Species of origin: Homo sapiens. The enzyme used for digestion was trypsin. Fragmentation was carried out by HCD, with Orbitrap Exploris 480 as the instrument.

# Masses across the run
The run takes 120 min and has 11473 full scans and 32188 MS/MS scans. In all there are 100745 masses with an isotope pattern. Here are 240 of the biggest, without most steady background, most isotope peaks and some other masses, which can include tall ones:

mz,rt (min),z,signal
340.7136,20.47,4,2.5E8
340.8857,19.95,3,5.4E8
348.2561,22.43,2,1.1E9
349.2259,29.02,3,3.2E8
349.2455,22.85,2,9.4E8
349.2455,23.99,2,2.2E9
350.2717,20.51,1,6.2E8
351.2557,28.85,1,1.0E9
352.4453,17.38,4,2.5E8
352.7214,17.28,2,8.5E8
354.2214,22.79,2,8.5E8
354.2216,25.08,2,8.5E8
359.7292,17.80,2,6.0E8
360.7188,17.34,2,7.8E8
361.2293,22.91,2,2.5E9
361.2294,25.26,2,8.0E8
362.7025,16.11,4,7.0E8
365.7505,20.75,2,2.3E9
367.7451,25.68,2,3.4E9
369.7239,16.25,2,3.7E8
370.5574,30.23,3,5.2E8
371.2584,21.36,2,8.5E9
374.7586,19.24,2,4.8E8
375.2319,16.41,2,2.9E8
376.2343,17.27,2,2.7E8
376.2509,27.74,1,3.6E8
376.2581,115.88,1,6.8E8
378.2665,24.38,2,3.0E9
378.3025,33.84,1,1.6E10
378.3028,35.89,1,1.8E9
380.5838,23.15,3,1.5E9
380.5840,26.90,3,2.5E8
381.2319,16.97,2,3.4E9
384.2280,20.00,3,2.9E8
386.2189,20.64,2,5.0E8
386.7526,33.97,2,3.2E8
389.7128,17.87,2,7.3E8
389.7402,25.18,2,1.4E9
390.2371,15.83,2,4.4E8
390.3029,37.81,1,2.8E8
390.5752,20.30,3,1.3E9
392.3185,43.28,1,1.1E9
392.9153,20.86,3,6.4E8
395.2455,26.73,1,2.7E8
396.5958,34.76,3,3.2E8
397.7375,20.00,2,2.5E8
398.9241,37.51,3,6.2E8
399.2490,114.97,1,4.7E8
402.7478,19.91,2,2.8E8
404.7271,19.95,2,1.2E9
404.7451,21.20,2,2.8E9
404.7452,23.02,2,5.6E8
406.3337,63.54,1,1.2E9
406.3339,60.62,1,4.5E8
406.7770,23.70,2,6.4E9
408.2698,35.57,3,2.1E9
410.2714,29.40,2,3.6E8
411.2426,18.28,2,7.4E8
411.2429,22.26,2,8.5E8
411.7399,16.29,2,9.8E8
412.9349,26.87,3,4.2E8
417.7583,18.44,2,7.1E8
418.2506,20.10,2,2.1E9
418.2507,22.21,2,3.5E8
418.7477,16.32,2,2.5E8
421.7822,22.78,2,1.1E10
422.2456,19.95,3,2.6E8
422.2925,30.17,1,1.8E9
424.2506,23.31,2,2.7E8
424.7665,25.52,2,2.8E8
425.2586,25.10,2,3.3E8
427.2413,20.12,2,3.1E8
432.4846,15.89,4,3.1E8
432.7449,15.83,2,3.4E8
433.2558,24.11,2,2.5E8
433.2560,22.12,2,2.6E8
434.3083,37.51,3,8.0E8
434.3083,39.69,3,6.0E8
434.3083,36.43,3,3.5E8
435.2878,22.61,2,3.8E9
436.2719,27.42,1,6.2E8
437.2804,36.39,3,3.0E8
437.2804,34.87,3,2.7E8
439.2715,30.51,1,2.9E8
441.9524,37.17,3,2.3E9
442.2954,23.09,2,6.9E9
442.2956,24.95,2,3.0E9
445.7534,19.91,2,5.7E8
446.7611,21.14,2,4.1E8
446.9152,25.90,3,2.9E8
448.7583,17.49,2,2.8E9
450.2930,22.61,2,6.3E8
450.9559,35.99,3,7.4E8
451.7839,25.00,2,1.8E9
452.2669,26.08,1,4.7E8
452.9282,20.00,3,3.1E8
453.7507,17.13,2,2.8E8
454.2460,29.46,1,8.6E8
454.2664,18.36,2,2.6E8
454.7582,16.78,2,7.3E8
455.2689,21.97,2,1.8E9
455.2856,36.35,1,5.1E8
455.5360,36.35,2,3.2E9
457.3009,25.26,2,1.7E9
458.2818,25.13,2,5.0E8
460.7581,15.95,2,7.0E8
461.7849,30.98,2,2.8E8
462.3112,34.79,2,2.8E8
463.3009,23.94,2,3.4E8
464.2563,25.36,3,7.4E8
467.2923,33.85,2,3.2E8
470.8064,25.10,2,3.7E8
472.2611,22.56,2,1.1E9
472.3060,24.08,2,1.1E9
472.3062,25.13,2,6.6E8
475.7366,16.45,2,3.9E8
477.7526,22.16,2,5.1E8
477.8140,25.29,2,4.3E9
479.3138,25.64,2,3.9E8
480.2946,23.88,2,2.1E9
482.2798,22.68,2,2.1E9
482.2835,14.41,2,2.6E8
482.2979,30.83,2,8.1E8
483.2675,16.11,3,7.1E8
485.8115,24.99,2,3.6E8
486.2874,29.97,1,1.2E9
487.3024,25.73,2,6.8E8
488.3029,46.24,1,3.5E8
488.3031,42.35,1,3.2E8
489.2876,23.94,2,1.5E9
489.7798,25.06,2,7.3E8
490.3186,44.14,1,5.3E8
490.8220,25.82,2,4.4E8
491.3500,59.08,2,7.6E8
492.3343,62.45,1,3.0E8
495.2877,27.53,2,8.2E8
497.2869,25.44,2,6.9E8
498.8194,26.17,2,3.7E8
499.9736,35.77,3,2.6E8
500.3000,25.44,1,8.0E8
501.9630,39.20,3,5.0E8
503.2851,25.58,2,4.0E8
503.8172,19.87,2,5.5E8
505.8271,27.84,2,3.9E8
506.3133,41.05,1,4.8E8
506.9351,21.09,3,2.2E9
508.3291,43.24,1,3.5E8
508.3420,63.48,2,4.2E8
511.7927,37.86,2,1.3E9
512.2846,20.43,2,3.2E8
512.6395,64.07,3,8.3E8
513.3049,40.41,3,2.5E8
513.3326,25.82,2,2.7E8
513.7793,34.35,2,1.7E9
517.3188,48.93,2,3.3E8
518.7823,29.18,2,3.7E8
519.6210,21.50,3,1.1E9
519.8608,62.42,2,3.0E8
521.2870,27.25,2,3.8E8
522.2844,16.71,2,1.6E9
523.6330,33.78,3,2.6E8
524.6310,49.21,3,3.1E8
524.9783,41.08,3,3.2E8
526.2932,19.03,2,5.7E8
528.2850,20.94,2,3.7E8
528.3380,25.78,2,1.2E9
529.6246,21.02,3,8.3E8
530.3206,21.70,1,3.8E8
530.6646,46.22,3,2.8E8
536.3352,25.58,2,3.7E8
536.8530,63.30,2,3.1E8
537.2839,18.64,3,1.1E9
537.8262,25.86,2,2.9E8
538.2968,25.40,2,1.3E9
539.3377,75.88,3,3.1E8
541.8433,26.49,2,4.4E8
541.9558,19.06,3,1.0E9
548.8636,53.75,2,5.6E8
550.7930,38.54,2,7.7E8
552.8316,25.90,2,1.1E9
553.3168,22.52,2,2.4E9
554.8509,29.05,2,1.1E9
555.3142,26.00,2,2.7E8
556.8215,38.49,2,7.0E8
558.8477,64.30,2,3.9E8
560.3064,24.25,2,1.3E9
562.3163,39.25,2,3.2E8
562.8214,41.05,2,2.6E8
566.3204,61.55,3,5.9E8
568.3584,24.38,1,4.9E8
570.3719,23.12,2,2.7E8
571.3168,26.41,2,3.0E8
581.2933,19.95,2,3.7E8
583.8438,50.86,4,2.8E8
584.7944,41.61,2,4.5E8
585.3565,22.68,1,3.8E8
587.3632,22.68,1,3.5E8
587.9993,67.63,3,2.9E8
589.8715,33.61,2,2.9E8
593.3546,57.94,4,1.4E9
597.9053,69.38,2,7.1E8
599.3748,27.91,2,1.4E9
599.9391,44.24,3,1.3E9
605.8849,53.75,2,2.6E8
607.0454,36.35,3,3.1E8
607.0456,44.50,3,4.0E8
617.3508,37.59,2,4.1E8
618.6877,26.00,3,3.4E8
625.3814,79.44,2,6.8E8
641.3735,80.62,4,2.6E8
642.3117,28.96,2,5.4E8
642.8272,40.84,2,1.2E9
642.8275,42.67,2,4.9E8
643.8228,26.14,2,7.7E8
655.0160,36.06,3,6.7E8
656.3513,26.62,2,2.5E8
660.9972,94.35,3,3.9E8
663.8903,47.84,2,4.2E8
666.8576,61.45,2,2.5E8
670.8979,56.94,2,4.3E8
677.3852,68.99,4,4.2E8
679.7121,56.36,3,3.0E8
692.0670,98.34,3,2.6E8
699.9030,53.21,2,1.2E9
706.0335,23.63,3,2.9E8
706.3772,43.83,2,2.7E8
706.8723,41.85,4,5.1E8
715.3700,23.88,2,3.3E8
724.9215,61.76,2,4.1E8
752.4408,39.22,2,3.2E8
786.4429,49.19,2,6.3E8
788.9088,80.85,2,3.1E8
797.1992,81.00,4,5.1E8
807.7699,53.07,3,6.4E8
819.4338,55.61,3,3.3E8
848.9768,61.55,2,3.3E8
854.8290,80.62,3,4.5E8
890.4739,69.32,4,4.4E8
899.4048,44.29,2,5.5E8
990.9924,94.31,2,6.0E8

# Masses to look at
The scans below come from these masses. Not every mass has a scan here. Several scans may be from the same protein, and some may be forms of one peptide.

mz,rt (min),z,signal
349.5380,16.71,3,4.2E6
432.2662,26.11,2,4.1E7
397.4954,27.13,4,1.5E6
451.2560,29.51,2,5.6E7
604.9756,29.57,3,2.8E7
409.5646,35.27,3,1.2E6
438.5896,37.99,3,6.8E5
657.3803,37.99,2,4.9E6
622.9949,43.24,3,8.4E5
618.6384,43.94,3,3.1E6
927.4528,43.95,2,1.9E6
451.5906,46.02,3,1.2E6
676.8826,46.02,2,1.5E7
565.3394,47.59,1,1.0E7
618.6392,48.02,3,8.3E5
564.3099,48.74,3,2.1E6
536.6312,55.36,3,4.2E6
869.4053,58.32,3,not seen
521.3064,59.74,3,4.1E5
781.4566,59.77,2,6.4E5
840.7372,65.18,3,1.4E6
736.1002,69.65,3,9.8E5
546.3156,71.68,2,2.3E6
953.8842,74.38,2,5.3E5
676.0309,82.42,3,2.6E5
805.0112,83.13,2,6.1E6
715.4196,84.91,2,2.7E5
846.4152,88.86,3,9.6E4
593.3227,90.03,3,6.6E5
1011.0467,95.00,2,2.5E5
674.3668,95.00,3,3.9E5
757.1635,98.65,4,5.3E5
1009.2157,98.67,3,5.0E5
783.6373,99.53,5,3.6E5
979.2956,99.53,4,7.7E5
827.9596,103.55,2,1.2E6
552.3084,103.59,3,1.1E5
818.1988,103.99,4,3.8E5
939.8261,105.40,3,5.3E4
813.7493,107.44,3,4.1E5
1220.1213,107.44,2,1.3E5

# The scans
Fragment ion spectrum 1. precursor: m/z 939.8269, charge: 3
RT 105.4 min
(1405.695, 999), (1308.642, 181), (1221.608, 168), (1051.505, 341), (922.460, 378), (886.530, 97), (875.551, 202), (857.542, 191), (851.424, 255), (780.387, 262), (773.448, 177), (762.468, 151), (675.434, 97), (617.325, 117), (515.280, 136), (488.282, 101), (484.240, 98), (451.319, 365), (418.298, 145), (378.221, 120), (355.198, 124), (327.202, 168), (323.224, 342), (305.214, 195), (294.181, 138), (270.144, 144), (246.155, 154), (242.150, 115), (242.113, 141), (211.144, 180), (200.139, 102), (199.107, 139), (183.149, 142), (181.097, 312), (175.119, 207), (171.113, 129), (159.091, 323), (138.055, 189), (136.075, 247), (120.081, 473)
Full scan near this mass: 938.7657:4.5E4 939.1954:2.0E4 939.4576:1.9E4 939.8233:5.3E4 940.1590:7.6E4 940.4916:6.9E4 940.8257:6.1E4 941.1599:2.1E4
Ion assignments:
175.119 y1 +R
246.155 y2 +A
488.282 y4 +IE
617.325 y5 +E
780.387 y6 +Y
851.424 y7 +A
922.460 y8 +A
1051.505 y9 +E
1221.608 y11 +GI
1308.642 y12 +S
1405.695 y13 +P
515.280 b5
270.144 b3-H2O
171.113 int GI
181.097 int PT-H2O
183.149 int LP-CO
199.107 int PT
211.144 int LP
242.113 int PSG
327.202 int VNL
355.198 int LPSG
484.240 int PSGIE
136.075 imm(Y)
159.091 imm(W)
Call: TSVNLISSLWPTLPSGIEAAYEIEAR, probability 90%

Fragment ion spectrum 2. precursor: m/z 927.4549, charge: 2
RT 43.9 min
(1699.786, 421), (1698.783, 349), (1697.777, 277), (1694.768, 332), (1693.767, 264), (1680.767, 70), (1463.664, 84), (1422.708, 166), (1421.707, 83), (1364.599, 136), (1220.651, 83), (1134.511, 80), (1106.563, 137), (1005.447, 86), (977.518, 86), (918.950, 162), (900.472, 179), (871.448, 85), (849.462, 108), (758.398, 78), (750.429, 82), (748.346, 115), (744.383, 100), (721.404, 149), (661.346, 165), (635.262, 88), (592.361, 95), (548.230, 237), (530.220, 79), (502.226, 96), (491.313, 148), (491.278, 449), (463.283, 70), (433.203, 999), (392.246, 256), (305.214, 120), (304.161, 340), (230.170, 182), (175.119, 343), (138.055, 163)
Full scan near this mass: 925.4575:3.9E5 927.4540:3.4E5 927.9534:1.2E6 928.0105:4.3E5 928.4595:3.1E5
Ion assignments:
175.119 y1 +R
304.161 y2 +E
433.203 y3 +E
548.230 y4 +N[Deamidated]
635.262 y5 +S
748.346 y6 +L
1005.447 y9 +GAE
392.246 b1 +[TMTpro]-S
491.313 b2 +V
592.361 b3 +T
721.404 b4 +E
849.462 b5 +Q
977.518 b7 +GA
1106.563 b8 +E
1421.707 b11 +LSN[Deamidated]
530.220 y4-H2O
305.214 tag ion
Call: [TMTpro]-SVTEQGAELSN[Deamidated]EER, probability 99%

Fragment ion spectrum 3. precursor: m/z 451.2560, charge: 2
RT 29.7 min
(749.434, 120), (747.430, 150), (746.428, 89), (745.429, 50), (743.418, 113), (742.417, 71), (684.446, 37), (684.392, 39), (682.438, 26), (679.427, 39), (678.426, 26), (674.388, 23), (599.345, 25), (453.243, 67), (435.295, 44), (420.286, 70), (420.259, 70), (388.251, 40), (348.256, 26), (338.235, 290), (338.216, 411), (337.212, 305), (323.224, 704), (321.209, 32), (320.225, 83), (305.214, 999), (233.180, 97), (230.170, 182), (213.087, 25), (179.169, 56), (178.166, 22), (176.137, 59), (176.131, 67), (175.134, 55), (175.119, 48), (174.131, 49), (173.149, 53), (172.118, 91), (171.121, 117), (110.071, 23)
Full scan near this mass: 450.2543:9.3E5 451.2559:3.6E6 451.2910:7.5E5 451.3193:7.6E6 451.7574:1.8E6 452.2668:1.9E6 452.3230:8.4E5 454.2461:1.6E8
Ion assignments: none made
Call: unassigned

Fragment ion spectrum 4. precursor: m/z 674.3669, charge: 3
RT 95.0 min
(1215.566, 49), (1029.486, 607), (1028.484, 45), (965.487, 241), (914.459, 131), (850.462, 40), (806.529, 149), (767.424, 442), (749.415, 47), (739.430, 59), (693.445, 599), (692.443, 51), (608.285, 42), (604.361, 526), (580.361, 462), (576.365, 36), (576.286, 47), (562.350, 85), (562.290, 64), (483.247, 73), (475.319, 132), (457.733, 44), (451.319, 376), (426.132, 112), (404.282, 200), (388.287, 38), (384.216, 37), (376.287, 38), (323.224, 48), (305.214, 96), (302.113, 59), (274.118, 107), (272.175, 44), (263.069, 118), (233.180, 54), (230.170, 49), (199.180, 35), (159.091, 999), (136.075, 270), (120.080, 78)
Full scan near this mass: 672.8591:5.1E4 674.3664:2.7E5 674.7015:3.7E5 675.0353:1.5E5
Ion assignments:
451.319 y1 +K[TMTpro]
580.361 y2 +E
693.445 y3 +L
806.529 y4 +I
404.282 b1 +[TMTpro]-V
475.319 b2 +A
604.361 b3 +E
767.424 b4 +Y
914.459 b5 +M[Oxidation]
1029.486 b6 +D
1215.566 b7 +W
562.350 y2-H2O
749.415 b4-H2O
850.462 b5-CH4SO
965.487 b6-CH4SO
376.287 a1
576.365 a3
739.430 a4
263.069 int M[Oxidation]D
274.118 int DW-CO
302.113 int DW
426.132 int YM[Oxidation]D
136.075 imm(Y)
159.091 imm(W)
305.214 tag ion
Call: [TMTpro]-VAEYM[Oxidation]DWILEK[TMTpro], probability 99%

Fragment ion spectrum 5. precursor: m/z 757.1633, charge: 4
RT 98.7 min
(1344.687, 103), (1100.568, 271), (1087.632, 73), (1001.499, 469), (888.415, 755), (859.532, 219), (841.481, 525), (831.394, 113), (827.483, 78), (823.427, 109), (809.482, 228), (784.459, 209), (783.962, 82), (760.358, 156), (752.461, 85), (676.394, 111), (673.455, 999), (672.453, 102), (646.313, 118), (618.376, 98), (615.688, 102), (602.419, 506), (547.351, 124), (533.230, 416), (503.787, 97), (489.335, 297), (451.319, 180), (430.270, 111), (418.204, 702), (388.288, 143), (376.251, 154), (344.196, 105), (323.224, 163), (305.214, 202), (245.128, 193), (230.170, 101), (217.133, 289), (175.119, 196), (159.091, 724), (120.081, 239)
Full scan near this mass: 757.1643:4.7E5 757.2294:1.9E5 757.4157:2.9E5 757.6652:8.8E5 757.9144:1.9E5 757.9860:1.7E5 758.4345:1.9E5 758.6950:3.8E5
Ion assignments:
175.119 y1 +R
418.204 y4 +GGE
533.230 y5 +N[Deamidated]
646.313 y6 +L
760.358 y7 +N
831.394 y8 +A
888.415 y9 +G
1001.499 y10 +L
1100.568 y11 +V
1344.687 y13 +PF
376.251 b1 +[TMTpro]-A
489.335 b2 +I
602.419 b3 +I
673.455 b4 +A
859.532 b5 +W
784.459 b8 2+ +M[Oxidation]EK[TMTpro]
841.481 b9 2+ +N
217.133 int PF-CO
245.128 int PF
344.196 int PFV
547.351 int K[TMTpro]N
676.394 int EK[TMTpro]N
823.427 int M[Oxidation]EK[TMTpro]N
120.081 imm(F)
159.091 imm(W)
305.214 tag ion
Call: [TMTpro]-AIIAWM[Oxidation]EK[TMTpro]NPFVLGANLN[Deamidated]GGER, probability 99%

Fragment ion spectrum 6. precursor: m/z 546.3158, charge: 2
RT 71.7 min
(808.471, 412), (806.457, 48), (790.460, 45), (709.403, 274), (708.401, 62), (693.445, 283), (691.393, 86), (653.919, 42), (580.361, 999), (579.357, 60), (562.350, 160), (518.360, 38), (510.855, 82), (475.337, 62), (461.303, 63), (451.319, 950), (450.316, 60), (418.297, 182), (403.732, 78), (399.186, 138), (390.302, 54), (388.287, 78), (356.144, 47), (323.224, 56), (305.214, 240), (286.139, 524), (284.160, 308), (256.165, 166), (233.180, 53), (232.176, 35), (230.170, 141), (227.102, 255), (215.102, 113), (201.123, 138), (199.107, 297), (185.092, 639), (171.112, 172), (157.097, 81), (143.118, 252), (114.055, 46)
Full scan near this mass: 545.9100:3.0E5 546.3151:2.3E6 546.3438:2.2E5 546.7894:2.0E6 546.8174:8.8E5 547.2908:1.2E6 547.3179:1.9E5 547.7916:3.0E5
Ion assignments:
451.319 y1 +K[TMTpro]
580.361 y2 +E
693.445 y3 +L
808.471 y4 +D
114.055 b1 +[Acetyl]-A
185.092 b2 +A
284.160 b3 +V
399.186 b4 +D
562.350 y2-H2O
790.460 y4-H2O
157.097 a2
256.165 a3
143.118 int AV-CO
171.112 int AV
215.102 int VD
286.139 int AVD
305.214 tag ion
Call: [Acetyl]-AAVDLEK[TMTpro], probability 99%

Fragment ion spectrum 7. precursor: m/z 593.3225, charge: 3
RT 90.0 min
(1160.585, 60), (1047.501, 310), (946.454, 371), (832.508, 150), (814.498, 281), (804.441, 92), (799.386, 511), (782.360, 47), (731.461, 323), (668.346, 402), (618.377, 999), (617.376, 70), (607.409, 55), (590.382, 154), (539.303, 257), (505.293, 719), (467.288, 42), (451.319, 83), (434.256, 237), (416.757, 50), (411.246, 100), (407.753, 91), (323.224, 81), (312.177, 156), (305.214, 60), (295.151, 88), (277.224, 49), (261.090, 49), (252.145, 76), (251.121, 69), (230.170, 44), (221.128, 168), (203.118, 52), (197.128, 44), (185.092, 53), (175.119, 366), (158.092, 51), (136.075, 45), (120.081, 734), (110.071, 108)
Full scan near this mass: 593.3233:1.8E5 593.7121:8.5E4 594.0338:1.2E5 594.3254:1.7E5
Ion assignments:
175.119 y1 +R
312.177 y2 +H
411.246 y3 +V
539.303 y4 +Q
668.346 y5 +E
799.386 y6 +M
946.454 y7 +F
1047.501 y8 +T
1160.585 y9 +L
434.256 b1 +[TMTpro]-E
505.293 b2 +A
618.377 b3 +L
731.461 b4 +L
832.508 b5 +T
158.092 y1-NH3
295.151 y2-NH3
782.360 y6-NH3
814.498 b5-H2O
590.382 a3
261.090 int ME
110.071 imm(H)
120.081 imm(F)
305.214 tag ion
Call: [TMTpro]-EALLTFMEQVHR, probability 99%

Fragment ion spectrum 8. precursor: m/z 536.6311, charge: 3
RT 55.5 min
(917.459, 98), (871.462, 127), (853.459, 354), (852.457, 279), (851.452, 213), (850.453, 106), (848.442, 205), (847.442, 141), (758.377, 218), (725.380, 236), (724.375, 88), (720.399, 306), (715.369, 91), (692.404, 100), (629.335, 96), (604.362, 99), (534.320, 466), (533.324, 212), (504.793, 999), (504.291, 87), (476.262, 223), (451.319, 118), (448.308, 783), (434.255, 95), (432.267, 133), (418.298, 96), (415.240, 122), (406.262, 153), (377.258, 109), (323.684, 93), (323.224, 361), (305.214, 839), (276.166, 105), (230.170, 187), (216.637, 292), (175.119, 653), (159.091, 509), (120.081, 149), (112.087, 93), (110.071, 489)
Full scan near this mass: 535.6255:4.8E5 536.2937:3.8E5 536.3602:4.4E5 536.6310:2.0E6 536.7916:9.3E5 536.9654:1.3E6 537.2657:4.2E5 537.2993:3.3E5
Ion assignments:
175.119 y1 +R
432.267 y3 +TR
216.637 y3 2+
323.684 y5 2+ +VD
406.262 b1 +[TMTpro]-T
534.320 b2 +Q
720.399 b3 +W
415.240 y3-NH3
629.335 y5-NH3
758.377 y6-NH3
871.462 y7-NH3
692.404 a3
112.087 imm(R-NH3)
159.091 imm(W)
305.214 tag ion
Call: [TMTpro]-TQWIEVDTRR, probability 99%

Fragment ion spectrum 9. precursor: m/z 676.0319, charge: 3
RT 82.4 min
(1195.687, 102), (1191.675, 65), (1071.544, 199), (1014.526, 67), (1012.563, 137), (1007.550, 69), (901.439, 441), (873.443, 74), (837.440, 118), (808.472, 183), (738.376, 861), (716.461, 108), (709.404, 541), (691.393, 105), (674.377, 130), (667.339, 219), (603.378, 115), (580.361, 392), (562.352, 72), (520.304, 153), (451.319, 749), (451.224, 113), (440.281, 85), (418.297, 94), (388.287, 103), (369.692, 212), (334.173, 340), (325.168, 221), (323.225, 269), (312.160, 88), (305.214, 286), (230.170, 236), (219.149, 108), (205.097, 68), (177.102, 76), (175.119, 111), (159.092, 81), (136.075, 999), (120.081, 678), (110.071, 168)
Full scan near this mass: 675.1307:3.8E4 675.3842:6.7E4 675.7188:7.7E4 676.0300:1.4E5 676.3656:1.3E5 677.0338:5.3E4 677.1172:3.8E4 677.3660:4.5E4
Ion assignments:
451.319 y1 +K[TMTpro]
580.361 y2 +E
709.404 y3 +E
808.472 y4 +V
1012.563 y6 +GF
520.304 b2 +[TMTpro]-NT
667.339 b3 +M[Oxidation]
738.376 b4 +A
901.439 b5 +Y
1014.526 b6 +I
1071.544 b7 +G
562.352 y2-H2O
691.393 y3-H2O
674.377 b4-CH4SO
837.440 b5-CH4SO
1007.550 b7-CH4SO
873.443 a5
177.102 int GF-CO
205.097 int GF
334.173 int YIG
120.081 imm(F)
136.075 imm(Y)
305.214 tag ion
Call: [TMTpro]-NTM[Oxidation]AYIGFVEEK[TMTpro], probability 99%

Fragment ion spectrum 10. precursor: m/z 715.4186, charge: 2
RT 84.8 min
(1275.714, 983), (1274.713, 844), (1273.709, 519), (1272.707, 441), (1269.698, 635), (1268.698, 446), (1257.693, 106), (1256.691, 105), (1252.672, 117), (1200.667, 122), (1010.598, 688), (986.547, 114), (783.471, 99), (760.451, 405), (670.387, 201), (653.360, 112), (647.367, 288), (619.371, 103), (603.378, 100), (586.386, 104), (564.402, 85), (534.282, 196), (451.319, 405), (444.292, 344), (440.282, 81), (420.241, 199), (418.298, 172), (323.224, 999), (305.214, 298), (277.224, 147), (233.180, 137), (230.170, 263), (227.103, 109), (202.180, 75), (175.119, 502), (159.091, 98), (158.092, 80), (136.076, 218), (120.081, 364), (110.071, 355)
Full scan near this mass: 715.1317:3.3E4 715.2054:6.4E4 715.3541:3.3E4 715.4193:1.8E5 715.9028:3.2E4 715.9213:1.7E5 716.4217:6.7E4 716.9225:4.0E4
Ion assignments:
175.119 y1 +R
444.292 y4 +LGV
670.387 y6 +PE
783.471 y7 +L
1010.598 y9 +NI
420.241 b1 +[TMTpro]-D
534.282 b2 +N
647.367 b3 +I
760.451 b4 +L
986.547 b6 +PE
158.092 y1-NH3
653.360 y6-NH3
619.371 a3
305.214 tag ion
Call: [TMTpro]-DNILPELGVR, probability 99%

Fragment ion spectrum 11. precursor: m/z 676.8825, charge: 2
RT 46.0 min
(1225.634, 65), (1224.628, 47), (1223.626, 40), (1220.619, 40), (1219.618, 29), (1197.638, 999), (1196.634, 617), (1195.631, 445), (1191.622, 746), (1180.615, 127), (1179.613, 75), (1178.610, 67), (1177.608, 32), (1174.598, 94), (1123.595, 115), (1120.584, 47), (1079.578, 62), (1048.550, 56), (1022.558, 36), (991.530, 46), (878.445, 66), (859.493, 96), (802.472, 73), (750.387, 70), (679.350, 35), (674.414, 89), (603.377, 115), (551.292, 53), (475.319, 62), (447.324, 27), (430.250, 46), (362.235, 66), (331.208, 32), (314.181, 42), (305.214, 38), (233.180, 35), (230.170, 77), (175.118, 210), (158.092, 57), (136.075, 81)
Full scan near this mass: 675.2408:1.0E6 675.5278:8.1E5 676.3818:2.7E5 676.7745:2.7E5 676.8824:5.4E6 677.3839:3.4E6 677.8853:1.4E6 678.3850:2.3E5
Ion assignments:
175.118 y1 +R
331.208 y3 +GV
551.292 y5 +GY
679.350 y6 +Q
750.387 y7 +A
878.445 y8 +Q
991.530 y9 +L
362.235 b1 +[TMTpro]-G
475.319 b2 +L
603.377 b3 +Q
674.414 b4 +A
802.472 b5 +Q
859.493 b6 +G
1022.558 b7 +Y
1079.578 b8 +G
158.092 y1-NH3
314.181 y3-NH3
447.324 a2
136.075 imm(Y)
305.214 tag ion
Call: [TMTpro]-GLQAQGYGVR, probability 99%

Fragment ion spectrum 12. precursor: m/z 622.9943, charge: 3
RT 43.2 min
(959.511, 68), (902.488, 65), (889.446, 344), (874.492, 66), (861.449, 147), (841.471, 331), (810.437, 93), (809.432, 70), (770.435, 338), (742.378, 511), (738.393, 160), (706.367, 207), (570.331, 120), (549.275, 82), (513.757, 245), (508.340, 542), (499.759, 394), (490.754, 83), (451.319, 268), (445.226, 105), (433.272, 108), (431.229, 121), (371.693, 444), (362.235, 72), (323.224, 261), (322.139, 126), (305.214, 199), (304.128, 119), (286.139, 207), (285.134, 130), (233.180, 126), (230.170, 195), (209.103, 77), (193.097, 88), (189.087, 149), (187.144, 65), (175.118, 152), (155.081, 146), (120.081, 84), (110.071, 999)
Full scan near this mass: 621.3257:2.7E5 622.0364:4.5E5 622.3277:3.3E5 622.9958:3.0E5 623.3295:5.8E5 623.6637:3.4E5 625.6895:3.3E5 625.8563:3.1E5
Ion assignments:
451.319 y1 +K[TMTpro]
508.340 y2 +G
770.435 y4 +FD
841.471 y5 +A
362.235 b1 +[TMTpro]-G
433.272 b2 +A
570.331 b3 +H
742.378 b5 +GD
371.693 b5 2+
889.446 b6 +F
445.226 b6 2+
513.757 b7 2+ +H
549.275 b8 2+ +A
861.449 a6
209.103 int AH
285.134 int FH
110.071 imm(H)
120.081 imm(F)
305.214 tag ion
Call: [TMTpro]-GAHGDFHAFDGK[TMTpro], probability 99%

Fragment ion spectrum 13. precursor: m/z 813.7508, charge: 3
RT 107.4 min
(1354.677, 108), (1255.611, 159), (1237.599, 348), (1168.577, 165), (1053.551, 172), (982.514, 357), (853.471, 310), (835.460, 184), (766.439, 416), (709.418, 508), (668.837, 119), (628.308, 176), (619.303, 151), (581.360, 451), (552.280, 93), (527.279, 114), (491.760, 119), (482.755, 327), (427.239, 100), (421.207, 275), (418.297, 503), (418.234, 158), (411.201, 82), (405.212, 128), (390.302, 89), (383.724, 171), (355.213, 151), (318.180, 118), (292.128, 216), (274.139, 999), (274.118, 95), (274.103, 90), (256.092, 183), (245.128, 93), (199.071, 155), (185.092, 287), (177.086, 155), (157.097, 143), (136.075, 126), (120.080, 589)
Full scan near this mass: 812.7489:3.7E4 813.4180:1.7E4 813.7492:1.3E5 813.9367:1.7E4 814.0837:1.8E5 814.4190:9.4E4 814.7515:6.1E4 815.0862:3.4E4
Ion assignments:
177.086 y2 +SA
274.139 y3 +P
421.207 y4 +F
418.297 b1 +[TMTpro]-I
581.360 b2 +Y
709.418 b3 +Q
766.439 b4 +G
853.471 b5 +S
982.514 b6 +E
1053.551 b7 +A
1168.577 b8 +D
1255.611 b9 +S
1354.677 b10 +V
835.460 b5-H2O
1237.599 b9-H2O
390.302 a1
157.097 int PS-CO
185.092 int PS
245.128 int FP
256.092 int GSE-H2O
274.103 int GSE
292.128 int YQ
318.180 int GFL
405.212 int SGFL
120.080 imm(F)
136.075 imm(Y)
Call: [TMTpro]-IYQGSEADSVFSGFLIFPSA, probability 99%

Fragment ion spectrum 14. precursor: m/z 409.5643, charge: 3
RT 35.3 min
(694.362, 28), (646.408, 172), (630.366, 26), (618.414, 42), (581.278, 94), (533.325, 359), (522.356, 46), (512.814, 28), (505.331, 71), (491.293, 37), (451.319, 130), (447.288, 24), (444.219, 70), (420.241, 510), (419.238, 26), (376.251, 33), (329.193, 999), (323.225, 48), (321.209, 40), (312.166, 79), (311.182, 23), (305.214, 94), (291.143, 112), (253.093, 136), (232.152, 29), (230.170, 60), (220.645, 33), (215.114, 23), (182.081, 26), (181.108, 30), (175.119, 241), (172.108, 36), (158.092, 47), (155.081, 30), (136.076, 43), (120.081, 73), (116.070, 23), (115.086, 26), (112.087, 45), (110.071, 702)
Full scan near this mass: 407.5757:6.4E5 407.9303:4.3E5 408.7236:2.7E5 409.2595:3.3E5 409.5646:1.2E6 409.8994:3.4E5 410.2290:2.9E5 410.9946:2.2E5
Ion assignments:
175.119 y1 +R
329.193 y3 +PG
444.219 y4 +D
581.278 y5 +H
291.143 y5 2+
694.362 y6 +I
420.241 b1 +[TMTpro]-D
533.325 b2 +I
646.408 b3 +I
158.092 y1-NH3
215.114 y2-NH3
311.182 y3-H2O
312.166 y3-NH3
505.331 a2
618.414 a3
155.081 int PG
253.093 int HD
110.071 imm(H)
112.087 imm(R-NH3)
305.214 tag ion
Call: [TMTpro]-DIIHDPGR, probability 99%

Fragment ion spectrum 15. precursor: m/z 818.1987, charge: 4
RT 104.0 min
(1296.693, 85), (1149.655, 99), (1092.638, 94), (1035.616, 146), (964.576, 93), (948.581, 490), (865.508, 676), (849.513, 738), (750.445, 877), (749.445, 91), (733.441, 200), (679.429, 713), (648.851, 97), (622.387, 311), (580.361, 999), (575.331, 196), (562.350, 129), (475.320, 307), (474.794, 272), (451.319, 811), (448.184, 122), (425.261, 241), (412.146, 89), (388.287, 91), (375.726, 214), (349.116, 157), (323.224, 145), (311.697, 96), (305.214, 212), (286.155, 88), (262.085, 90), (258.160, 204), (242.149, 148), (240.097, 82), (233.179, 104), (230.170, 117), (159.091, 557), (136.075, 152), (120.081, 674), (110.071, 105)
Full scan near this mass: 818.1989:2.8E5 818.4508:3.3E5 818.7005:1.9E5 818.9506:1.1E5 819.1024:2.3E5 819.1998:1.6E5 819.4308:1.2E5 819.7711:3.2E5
Ion assignments:
451.319 y1 +K[TMTpro]
580.361 y2 +E
679.429 y3 +V
865.508 y4 +W
964.576 y5 +V
475.320 b2 +[TMTpro]-GL
622.387 b3 +F
750.445 b4 +Q
849.513 b5 +V
948.581 b6 +V
1035.616 b7 +S
1092.638 b8 +G
1149.655 b9 +G
1296.693 b10 +M[Oxidation]
562.350 y2-H2O
242.149 int LQ
258.160 int VW-CO
262.085 int GGM[Oxidation]
286.155 int VW
349.116 int SGGM[Oxidation]
120.081 imm(F)
159.091 imm(W)
305.214 tag ion
Call: [TMTpro]-GLFQVVSGGM[Oxidation]VLQLQQGDQVWVEK[TMTpro], probability 99%

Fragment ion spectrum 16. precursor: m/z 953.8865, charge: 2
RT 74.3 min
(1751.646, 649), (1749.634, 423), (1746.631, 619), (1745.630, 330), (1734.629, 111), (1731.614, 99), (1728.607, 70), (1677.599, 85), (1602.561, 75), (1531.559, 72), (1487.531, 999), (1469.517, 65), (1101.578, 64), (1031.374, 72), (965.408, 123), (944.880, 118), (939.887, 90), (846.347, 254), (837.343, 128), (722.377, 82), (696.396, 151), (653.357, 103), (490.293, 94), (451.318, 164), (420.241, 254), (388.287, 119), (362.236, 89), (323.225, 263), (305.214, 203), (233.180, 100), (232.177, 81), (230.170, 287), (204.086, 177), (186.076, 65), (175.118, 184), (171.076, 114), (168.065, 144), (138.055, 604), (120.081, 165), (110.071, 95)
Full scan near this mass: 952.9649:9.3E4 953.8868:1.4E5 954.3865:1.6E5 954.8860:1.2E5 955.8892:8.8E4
Ion assignments: none made
Call: no peptide assigned

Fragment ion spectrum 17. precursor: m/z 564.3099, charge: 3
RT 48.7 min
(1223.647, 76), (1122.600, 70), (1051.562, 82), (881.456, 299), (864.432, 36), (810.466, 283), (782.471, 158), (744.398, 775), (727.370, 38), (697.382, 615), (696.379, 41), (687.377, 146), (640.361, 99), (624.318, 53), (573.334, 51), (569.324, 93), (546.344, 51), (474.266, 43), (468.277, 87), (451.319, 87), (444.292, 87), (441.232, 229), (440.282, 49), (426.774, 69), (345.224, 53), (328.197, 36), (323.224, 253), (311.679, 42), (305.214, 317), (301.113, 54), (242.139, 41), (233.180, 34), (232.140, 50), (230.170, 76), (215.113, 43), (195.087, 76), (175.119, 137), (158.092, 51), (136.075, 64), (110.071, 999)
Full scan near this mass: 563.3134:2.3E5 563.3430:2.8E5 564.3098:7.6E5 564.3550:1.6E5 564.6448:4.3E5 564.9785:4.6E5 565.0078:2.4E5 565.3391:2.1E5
Ion assignments:
175.119 y1 +R
232.140 y2 +G
345.224 y3 +L
444.292 y4 +V
573.334 y5 +E
687.377 y6 +N
744.398 y7 +G
881.456 y8 +H
441.232 y8 2+
1051.562 y10 +GI
1122.600 y11 +A
1223.647 y12 +T
468.277 b1 +[TMTpro]-Y
569.324 b2 +T
640.361 b3 +A
697.382 b4 +G
810.466 b5 +I
474.266 b6 2+ +H
624.318 b9 2+ +GNE
158.092 y1-NH3
215.113 y2-NH3
328.197 y3-NH3
727.370 y7-NH3
864.432 y8-NH3
440.282 a1
782.471 a5
195.087 int HG
301.113 int GNE
110.071 imm(H)
136.075 imm(Y)
305.214 tag ion
Call: [TMTpro]-YTAGIHGNEVLGR, probability 99%

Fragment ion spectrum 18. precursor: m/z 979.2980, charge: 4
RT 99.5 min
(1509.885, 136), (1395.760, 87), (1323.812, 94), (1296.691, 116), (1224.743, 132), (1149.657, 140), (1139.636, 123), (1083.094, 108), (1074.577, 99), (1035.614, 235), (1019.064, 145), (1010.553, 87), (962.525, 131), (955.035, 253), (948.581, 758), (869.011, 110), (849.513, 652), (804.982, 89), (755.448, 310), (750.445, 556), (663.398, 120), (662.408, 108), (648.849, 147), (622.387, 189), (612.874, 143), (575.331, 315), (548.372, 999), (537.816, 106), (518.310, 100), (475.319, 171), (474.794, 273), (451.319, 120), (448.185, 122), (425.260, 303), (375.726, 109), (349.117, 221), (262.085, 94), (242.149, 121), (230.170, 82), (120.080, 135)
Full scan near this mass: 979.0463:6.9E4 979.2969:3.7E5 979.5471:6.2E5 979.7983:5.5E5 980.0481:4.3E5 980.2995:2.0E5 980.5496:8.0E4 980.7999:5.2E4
Compared with scan 15, this peptide measures about 644.40 Da heavier. The peaks in common include that scan's b3, b4, b5, b6, b7, b9, b10 and y1. Moved by the same mass: that scan's y2 to 1224.743 (y5 here), y3 to 1323.812 (y6 here), y4 to 1509.885 (y7 here).
Ion assignments:
451.319 y1 +K[TMTpro]
548.372 y2 +P
663.398 y3 +D
1224.743 y5 +EK[TMTpro]
612.874 y5 2+
1323.812 y6 +V
662.408 y6 2+
1509.885 y7 +W
755.448 y7 2+
804.982 y8 2+ +V
869.011 y9 2+ +Q
955.035 y11 2+ +GD
1019.064 y12 2+ +Q
1083.094 y13 2+ +Q
1139.636 y14 2+ +L
475.319 b2 +[TMTpro]-GL
622.387 b3 +F
750.445 b4 +Q
849.513 b5 +V
948.581 b6 +V
1035.614 b7 +S
1149.657 b9 +GG
1296.691 b10 +M[Oxidation]
1395.760 b11 +V
1010.553 y12-NH3 2+
1074.577 y13-NH3 2+
242.149 int LQ
262.085 int GGM[Oxidation]
349.117 int SGGM[Oxidation]
120.080 imm(F)
Call: [TMTpro]-GLFQVVSGGM[Oxidation]VLQLQQGDQVWVEK[TMTpro]DPK[TMTpro], probability 99%

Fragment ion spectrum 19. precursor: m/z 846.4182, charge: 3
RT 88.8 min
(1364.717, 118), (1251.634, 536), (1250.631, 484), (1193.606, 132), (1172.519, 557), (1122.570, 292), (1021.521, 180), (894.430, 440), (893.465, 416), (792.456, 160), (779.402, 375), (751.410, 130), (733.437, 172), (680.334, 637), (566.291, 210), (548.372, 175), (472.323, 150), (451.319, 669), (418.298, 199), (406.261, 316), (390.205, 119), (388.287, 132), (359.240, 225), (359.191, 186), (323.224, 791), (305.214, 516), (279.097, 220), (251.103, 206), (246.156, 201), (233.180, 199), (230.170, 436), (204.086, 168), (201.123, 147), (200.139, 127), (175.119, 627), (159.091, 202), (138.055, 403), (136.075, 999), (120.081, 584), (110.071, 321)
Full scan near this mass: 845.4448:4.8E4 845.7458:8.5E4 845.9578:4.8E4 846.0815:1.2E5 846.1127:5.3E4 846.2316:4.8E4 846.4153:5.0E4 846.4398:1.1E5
Ion assignments:
175.119 y1 +R
246.156 y2 +A
359.240 y3 +L
472.323 y4 +I
733.437 y6 +NF
893.465 y7 +C[Carbamidomethyl]
1021.521 y8 +Q
1122.570 y9 +T
1193.606 y10 +A
1250.631 y11 +G
406.261 b1 +[TMTpro]-T
566.291 b2 +C[Carbamidomethyl]
680.334 b3 +N
779.402 b4 +V
894.430 b5 +D
1172.519 b7 +YD
751.410 a4
251.103 int DY-CO
279.097 int DY
120.081 imm(F)
136.075 imm(Y)
305.214 tag ion
1251.634 y11 13C
Call: [TMTpro]-TC[Carbamidomethyl]NVDYDIGATQC[Carbamidomethyl]NFILAR isolated at M+2, probability 99%

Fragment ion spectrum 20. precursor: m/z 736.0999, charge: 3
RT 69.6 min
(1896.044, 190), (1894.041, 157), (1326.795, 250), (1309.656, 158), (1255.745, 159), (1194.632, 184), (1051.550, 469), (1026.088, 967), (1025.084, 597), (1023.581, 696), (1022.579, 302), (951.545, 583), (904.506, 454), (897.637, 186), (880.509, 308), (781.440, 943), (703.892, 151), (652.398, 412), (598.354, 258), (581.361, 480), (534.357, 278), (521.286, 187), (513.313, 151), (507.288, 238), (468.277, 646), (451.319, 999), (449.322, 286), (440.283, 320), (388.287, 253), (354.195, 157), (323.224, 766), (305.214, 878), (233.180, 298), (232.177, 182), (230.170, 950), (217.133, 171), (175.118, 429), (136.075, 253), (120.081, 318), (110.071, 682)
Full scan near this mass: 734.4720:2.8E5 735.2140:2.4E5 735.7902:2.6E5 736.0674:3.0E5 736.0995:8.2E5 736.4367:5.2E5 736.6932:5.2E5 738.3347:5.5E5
Ion assignments: none made
Call: unknown

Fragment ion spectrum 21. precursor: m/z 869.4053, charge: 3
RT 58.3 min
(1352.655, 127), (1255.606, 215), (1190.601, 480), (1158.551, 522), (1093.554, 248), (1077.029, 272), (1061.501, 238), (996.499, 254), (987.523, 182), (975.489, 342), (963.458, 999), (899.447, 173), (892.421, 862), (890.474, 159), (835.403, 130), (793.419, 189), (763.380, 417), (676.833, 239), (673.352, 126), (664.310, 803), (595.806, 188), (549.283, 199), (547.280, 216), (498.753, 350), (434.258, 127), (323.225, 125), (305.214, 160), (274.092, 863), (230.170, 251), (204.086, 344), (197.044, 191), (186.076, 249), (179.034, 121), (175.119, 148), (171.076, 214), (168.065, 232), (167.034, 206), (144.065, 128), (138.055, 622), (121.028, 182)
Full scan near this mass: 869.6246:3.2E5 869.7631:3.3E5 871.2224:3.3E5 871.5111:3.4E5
Ion assignments:
175.119 y1 +R
793.419 y7
890.474 y8 +P
987.523 y9 +P
434.258 b1 +[TMTpro]-E
549.283 b2 +D
664.310 b3 +D
763.380 b4 +V
892.421 b5 +E
963.458 b6 +A
138.055 ox HexNAc fragment
144.065 ox HexNAc fragment
168.065 ox HexNAc-2H2O
186.076 ox HexNAc-H2O
204.086 ox HexNAc
274.092 ox NeuAc-H2O
975.489 Y0 2+
1077.029 Y1 2+
305.214 tag ion
Call: [TMTpro]-EDDVEAPPPPEPT[Glycan:O-HexNAc1Hex1NeuAc1]PR, probability 90%

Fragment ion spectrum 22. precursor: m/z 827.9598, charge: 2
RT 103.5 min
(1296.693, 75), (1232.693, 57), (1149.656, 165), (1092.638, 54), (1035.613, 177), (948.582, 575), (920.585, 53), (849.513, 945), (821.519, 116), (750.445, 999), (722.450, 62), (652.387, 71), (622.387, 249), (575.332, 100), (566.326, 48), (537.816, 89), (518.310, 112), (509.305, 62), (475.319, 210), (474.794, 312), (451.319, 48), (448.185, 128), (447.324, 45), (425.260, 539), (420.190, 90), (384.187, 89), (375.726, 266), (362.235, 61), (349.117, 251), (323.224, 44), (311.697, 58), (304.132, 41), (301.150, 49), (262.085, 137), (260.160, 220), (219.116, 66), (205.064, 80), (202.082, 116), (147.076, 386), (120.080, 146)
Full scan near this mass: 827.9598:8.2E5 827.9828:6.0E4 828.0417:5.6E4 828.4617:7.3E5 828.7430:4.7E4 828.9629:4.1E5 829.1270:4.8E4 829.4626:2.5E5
Against scan 15, this peptide measures about 1614.86 Da lighter. The peaks in common include scan 15's b3, b4, b5, b6, b7, b8, b9 and b10.
Ion assignments:
147.076 y1 +Q
260.160 y2 +L
362.235 b1 +[TMTpro]-G
475.319 b2 +L
622.387 b3 +F
750.445 b4 +Q
849.513 b5 +V
948.582 b6 +V
1035.613 b7 +S
1092.638 b8 +G
1149.656 b9 +G
1296.693 b10 +M[Oxidation]
1232.693 b10-CH4SO
447.324 a2
722.450 a4
821.519 a5
920.585 a6
202.082 int SGG
205.064 int GM[Oxidation]
262.085 int GGM[Oxidation]
301.150 int VSGG
304.132 int GM[Oxidation]V
349.117 int SGGM[Oxidation]
120.080 imm(F)
Call: [TMTpro]-GLFQVVSGGM[Oxidation]VLQ, probability 99%

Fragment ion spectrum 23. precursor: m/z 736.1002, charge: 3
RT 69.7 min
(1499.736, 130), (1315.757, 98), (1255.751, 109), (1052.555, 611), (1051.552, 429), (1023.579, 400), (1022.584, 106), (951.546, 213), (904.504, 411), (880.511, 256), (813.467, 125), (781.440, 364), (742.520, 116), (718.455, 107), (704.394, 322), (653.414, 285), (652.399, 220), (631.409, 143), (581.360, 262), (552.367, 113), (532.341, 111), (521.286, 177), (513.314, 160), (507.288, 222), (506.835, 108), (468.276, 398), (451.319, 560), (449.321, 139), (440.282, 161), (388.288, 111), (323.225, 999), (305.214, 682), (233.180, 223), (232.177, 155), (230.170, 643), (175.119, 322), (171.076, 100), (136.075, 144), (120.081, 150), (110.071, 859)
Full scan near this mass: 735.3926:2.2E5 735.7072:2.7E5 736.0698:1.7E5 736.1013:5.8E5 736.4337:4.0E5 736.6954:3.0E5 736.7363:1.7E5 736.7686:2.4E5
Ion assignments: none made
Call: not identified

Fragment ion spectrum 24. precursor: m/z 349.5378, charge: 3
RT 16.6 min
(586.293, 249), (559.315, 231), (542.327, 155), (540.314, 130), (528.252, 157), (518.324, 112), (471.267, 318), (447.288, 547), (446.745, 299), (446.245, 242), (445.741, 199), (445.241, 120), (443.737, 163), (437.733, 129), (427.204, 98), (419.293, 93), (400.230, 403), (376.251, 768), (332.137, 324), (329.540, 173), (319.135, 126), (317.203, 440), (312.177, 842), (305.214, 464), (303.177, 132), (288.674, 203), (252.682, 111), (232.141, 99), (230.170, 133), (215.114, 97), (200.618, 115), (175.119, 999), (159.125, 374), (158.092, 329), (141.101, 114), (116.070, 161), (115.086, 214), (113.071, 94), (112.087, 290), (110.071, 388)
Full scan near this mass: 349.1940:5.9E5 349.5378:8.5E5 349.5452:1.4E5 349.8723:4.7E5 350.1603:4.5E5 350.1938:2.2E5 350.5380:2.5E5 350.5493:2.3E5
Ion assignments:
175.119 y1 +R
232.141 y2 +G
303.177 y3 +A
400.230 y4 +P
200.618 y4 2+
471.267 y5 +A
586.293 y6 +D
288.674 b2 2+ +[TMTpro]-RD
158.092 y1-NH3
215.114 y2-NH3
559.315 b2-NH3
112.087 imm(R-NH3)
305.214 tag ion
Call: [TMTpro]-RDAPAGR, probability 99%

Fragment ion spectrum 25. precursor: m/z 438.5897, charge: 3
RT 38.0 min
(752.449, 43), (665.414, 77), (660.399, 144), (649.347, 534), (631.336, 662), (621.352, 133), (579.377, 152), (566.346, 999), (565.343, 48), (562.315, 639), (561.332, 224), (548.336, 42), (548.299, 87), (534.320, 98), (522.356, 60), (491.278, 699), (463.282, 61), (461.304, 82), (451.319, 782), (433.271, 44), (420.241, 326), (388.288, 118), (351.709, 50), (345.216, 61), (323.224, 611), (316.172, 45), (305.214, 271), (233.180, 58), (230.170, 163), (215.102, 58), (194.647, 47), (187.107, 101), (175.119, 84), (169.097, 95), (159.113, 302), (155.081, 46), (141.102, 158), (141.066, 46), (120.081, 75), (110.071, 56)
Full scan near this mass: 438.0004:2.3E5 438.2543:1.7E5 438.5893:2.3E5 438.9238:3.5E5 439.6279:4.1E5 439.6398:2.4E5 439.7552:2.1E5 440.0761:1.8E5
Ion assignments:
451.319 y1 +K[TMTpro]
566.346 y2 +D
665.414 y3 +V
752.449 y4 +S
420.241 b1 +[TMTpro]-D
491.278 b2 +A
562.315 b3 +A
649.347 b4 +S
548.336 y2-H2O
631.336 b4-H2O
463.282 a2
534.320 a3
621.352 a4
159.113 int SV-CO
169.097 int SV-H2O
187.107 int SV
215.102 int VD
305.214 tag ion
Call: [TMTpro]-DAASVDK[TMTpro], probability 99%

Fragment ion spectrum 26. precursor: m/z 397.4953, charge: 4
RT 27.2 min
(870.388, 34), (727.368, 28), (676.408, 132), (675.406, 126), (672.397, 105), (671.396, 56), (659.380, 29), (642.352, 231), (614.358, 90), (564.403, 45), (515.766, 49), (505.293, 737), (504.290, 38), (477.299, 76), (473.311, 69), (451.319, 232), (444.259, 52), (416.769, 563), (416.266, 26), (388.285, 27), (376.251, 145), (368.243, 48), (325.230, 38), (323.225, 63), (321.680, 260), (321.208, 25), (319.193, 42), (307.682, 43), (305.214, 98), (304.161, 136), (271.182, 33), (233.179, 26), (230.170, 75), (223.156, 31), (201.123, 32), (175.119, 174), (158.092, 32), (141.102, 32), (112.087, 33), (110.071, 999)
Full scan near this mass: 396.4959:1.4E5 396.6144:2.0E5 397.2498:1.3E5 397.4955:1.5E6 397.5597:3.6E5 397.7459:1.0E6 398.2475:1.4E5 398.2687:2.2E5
Ion assignments:
175.119 y1 +R
368.243 y4 2+ +AGK[TMTpro]
416.769 y5 2+ +P
473.311 y6 2+ +I
376.251 b1 +[TMTpro]-A
505.293 b2 +E
642.352 b3 +H
321.680 b3 2+
158.092 y1-NH3
477.299 a2
614.358 a3
110.071 imm(H)
112.087 imm(R-NH3)
305.214 tag ion
Call: [TMTpro]-AEHIPAGK[TMTpro]R, probability 99%

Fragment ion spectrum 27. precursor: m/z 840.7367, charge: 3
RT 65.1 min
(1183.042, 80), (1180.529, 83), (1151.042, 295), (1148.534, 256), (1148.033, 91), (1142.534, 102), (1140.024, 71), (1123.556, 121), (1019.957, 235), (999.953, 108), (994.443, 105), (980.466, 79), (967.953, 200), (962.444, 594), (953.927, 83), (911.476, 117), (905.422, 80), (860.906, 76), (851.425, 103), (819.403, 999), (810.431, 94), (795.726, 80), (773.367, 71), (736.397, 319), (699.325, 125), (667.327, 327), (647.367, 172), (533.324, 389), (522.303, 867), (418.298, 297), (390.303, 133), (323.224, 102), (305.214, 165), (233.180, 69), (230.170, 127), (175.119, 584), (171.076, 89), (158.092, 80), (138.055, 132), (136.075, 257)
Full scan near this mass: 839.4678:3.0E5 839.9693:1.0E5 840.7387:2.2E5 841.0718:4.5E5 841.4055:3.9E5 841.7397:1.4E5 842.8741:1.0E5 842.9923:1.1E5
Ion assignments:
175.119 y1 +R
522.303 y4 +YAI
736.397 y6 +VD
851.425 y7 +D
980.466 y8 +E
699.325 y11 2+ +M[Oxidation]NR
994.443 y16 2+
418.298 b1 +[TMTpro]-I
533.324 b2 +N[Deamidated]
647.367 b3 +N
810.431 b4 +Y
911.476 b5 +T
1123.556 b7 +PD
999.953 b14 2+
158.092 y1-NH3
667.327 y11-CH4SO 2+
962.444 y16-CH4SO 2+
390.303 a1
819.403 parent-CH4SO 3+
136.075 imm(Y)
305.214 tag ion
Call: [TMTpro]-IN[Deamidated]NYTPDM[Oxidation]NREDVDYAIR, probability 99%

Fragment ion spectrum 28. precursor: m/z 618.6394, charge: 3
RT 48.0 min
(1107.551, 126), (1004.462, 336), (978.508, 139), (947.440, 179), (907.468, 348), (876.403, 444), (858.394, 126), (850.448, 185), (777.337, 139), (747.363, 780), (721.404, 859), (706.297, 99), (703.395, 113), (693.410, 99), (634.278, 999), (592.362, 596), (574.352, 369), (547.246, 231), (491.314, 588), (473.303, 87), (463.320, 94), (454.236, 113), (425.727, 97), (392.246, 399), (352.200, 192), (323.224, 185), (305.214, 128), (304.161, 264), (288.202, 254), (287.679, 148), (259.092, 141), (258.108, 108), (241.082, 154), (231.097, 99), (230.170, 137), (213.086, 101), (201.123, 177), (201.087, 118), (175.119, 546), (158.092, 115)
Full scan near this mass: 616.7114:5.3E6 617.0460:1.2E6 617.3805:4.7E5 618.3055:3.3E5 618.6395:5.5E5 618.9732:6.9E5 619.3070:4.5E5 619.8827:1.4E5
Same neutral mass as scan 2, in a different charge state, but 4 min later. A modification may sit on another residue here, which would move the fragments between the two sites. Recurring here: that scan's b1, b2, b3, b4, y1 and y2.
Ion assignments:
175.119 y1 +R
304.161 y2 +E
547.246 y4 +NE
634.278 y5 +S
747.363 y6 +L
876.403 y7 +E
947.440 y8 +A
1004.462 y9 +G
392.246 b1 +[TMTpro]-S
491.314 b2 +V
592.362 b3 +T
721.404 b4 +E
850.448 b5 +Q[Deamidated]
907.468 b6 +G
978.508 b7 +A
1107.551 b8 +E
158.092 y1-NH3
858.394 y7-H2O
473.303 b2-H2O
574.352 b3-H2O
703.395 b4-H2O
463.320 a2
693.410 a4
201.087 int AE
201.123 int VT
213.086 int TE-H2O
231.097 int TE
241.082 int EQ[Deamidated]-H2O
258.108 int Q[Deamidated]GA
259.092 int EQ[Deamidated]
305.214 tag ion
Call: [TMTpro]-SVTEQ[Deamidated]GAELSNEER, probability 99%

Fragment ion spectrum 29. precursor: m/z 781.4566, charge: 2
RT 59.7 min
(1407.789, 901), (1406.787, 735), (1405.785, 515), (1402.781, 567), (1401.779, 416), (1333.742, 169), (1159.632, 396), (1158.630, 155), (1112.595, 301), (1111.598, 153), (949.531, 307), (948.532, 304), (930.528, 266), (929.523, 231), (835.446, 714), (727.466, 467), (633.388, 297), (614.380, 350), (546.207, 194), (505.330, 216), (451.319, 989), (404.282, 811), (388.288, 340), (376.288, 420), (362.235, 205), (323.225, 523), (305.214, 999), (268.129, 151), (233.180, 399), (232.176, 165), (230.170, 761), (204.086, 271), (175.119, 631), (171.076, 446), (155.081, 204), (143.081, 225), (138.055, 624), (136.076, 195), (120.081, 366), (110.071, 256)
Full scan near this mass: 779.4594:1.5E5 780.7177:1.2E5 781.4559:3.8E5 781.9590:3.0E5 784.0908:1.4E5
Ion assignments:
451.319 y1 +K[TMTpro]
614.380 y2 +Y
727.466 y3 +L
929.523 y5 +SD
1158.630 y7 +TQ
404.282 b1 +[TMTpro]-V
505.330 b2 +T
633.388 b3 +Q
835.446 b5 +SD
948.532 b6 +L
1111.598 b7 +Y
930.528 b6-H2O
376.288 a1
136.076 imm(Y)
305.214 tag ion
949.531 b6 13C
Call: [TMTpro]-VTQSDLYK[TMTpro], probability 99%

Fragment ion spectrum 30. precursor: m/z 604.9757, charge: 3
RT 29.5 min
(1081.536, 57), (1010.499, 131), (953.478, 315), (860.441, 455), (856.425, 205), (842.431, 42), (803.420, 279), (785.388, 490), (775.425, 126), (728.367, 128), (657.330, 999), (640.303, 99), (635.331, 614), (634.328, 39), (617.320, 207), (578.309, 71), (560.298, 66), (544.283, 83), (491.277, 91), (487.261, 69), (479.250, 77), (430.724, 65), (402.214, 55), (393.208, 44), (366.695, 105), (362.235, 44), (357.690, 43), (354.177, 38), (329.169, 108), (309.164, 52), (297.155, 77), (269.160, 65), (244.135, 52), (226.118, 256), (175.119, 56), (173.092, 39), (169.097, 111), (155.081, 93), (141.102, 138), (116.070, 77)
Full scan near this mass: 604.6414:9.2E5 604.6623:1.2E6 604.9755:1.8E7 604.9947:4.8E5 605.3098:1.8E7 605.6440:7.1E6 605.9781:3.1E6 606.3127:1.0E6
Ion assignments: none made
Call: none found

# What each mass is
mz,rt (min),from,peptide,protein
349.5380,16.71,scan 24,[TMTpro]-RDAPAGR,RPL8
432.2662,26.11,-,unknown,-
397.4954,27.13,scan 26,[TMTpro]-AEHIPAGK[TMTpro]R,PDLIM5
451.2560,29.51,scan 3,unknown,-
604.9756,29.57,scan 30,unknown,-
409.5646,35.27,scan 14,[TMTpro]-DIIHDPGR,RPL8
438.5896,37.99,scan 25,[TMTpro]-DAASVDK[TMTpro],HNRNPDL
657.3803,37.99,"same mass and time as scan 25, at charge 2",[TMTpro]-DAASVDK[TMTpro],HNRNPDL
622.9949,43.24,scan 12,[TMTpro]-GAHGDFHAFDGK[TMTpro],MMP12
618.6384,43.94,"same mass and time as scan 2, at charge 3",[TMTpro]-SVTEQGAELSN[Deamidated]EER,YWHAZ
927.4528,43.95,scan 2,[TMTpro]-SVTEQGAELSN[Deamidated]EER,YWHAZ
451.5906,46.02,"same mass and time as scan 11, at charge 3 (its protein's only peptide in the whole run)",[TMTpro]-GLQAQGYGVR,TNFSF13 (or a close relative) (rests on one peptide)
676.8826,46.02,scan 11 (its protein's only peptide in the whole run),[TMTpro]-GLQAQGYGVR,TNFSF13 (or a close relative) (rests on one peptide)
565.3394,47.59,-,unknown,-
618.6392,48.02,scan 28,[TMTpro]-SVTEQ[Deamidated]GAELSNEER,YWHAZ
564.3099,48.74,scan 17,[TMTpro]-YTAGIHGNEVLGR,AEBP1
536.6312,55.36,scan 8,[TMTpro]-TQWIEVDTRR,AEBP1
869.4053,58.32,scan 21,[TMTpro]-EDDVEAPPPPEPT[Glycan:O-HexNAc1Hex1NeuAc1]PR,AEBP1
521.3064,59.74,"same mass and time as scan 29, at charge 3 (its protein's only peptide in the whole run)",[TMTpro]-VTQSDLYK[TMTpro],TPD52L2 (rests on one peptide)
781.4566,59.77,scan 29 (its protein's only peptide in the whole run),[TMTpro]-VTQSDLYK[TMTpro],TPD52L2 (rests on one peptide)
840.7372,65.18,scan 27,[TMTpro]-IN[Deamidated]NYTPDM[Oxidation]NREDVDYAIR,MMP12
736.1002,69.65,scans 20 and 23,unknown,-
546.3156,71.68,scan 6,[Acetyl]-AAVDLEK[TMTpro],PFKL
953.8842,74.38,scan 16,unknown,-
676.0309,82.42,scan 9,[TMTpro]-NTM[Oxidation]AYIGFVEEK[TMTpro],PDLIM5
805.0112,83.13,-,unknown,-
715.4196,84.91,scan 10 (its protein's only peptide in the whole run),[TMTpro]-DNILPELGVR,CARS1 (rests on one peptide)
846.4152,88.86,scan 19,[TMTpro]-TC[Carbamidomethyl]NVDYDIGATQC[Carbamidomethyl]NFILAR isolated at M+2,AEBP1
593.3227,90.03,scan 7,[TMTpro]-EALLTFMEQVHR,AEBP1
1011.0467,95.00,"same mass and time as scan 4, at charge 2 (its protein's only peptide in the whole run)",[TMTpro]-VAEYM[Oxidation]DWILEK[TMTpro],KLKB1 (rests on one peptide)
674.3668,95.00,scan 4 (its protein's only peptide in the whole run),[TMTpro]-VAEYM[Oxidation]DWILEK[TMTpro],KLKB1 (rests on one peptide)
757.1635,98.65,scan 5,[TMTpro]-AIIAWM[Oxidation]EK[TMTpro]NPFVLGANLN[Deamidated]GGER,AEBP1
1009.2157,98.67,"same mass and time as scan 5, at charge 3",[TMTpro]-AIIAWM[Oxidation]EK[TMTpro]NPFVLGANLN[Deamidated]GGER,AEBP1
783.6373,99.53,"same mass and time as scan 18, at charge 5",[TMTpro]-GLFQVVSGGM[Oxidation]VLQLQQGDQVWVEK[TMTpro]DPK[TMTpro],C1QA
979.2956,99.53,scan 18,[TMTpro]-GLFQVVSGGM[Oxidation]VLQLQQGDQVWVEK[TMTpro]DPK[TMTpro],C1QA
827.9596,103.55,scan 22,[TMTpro]-GLFQVVSGGM[Oxidation]VLQ,C1QA
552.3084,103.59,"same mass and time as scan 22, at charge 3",[TMTpro]-GLFQVVSGGM[Oxidation]VLQ,C1QA
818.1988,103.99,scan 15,[TMTpro]-GLFQVVSGGM[Oxidation]VLQLQQGDQVWVEK[TMTpro],C1QA
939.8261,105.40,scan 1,TSVNLISSLWPTLPSGIEAAYEIEAR,MMP12
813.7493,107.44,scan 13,[TMTpro]-IYQGSEADSVFSGFLIFPSA,C1QA
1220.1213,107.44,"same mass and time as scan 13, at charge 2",[TMTpro]-IYQGSEADSVFSGFLIFPSA,C1QA

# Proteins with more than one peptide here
- Scans 1, 12 and 27: 3 peptides of Macrophage metalloelastase (MMP12, P39900). These scans cover residues 118-135, 166-177 and 316-341 of its 470 residues.
- Scans 5, 7, 8, 17, 19 and 21: 6 peptides of Adipocyte enhancer-binding protein 1 (AEBP1, Q8IUX7). These scans cover residues 51-65, 441-450, 620-632, 746-767, 895-906 and 966-984 of its 1158 residues.
- Scans 9 and 26: 2 peptides of PDZ and LIM domain protein 5 (PDLIM5, Q96HC4). These scans cover residues 408-416 and 451-462 of its 596 residues.
- Scans 13, 15, 18 and 22: 4 peptides of Complement C1q subcomponent subunit A (C1QA, P02745). These scans cover residues 196-222 and 226-245 of its 245 residues.
- Scans 14 and 24: 2 peptides of Large ribosomal subunit protein uL2 (RPL8, P62917). These scans cover residues 47-54 and 227-233 of its 257 residues.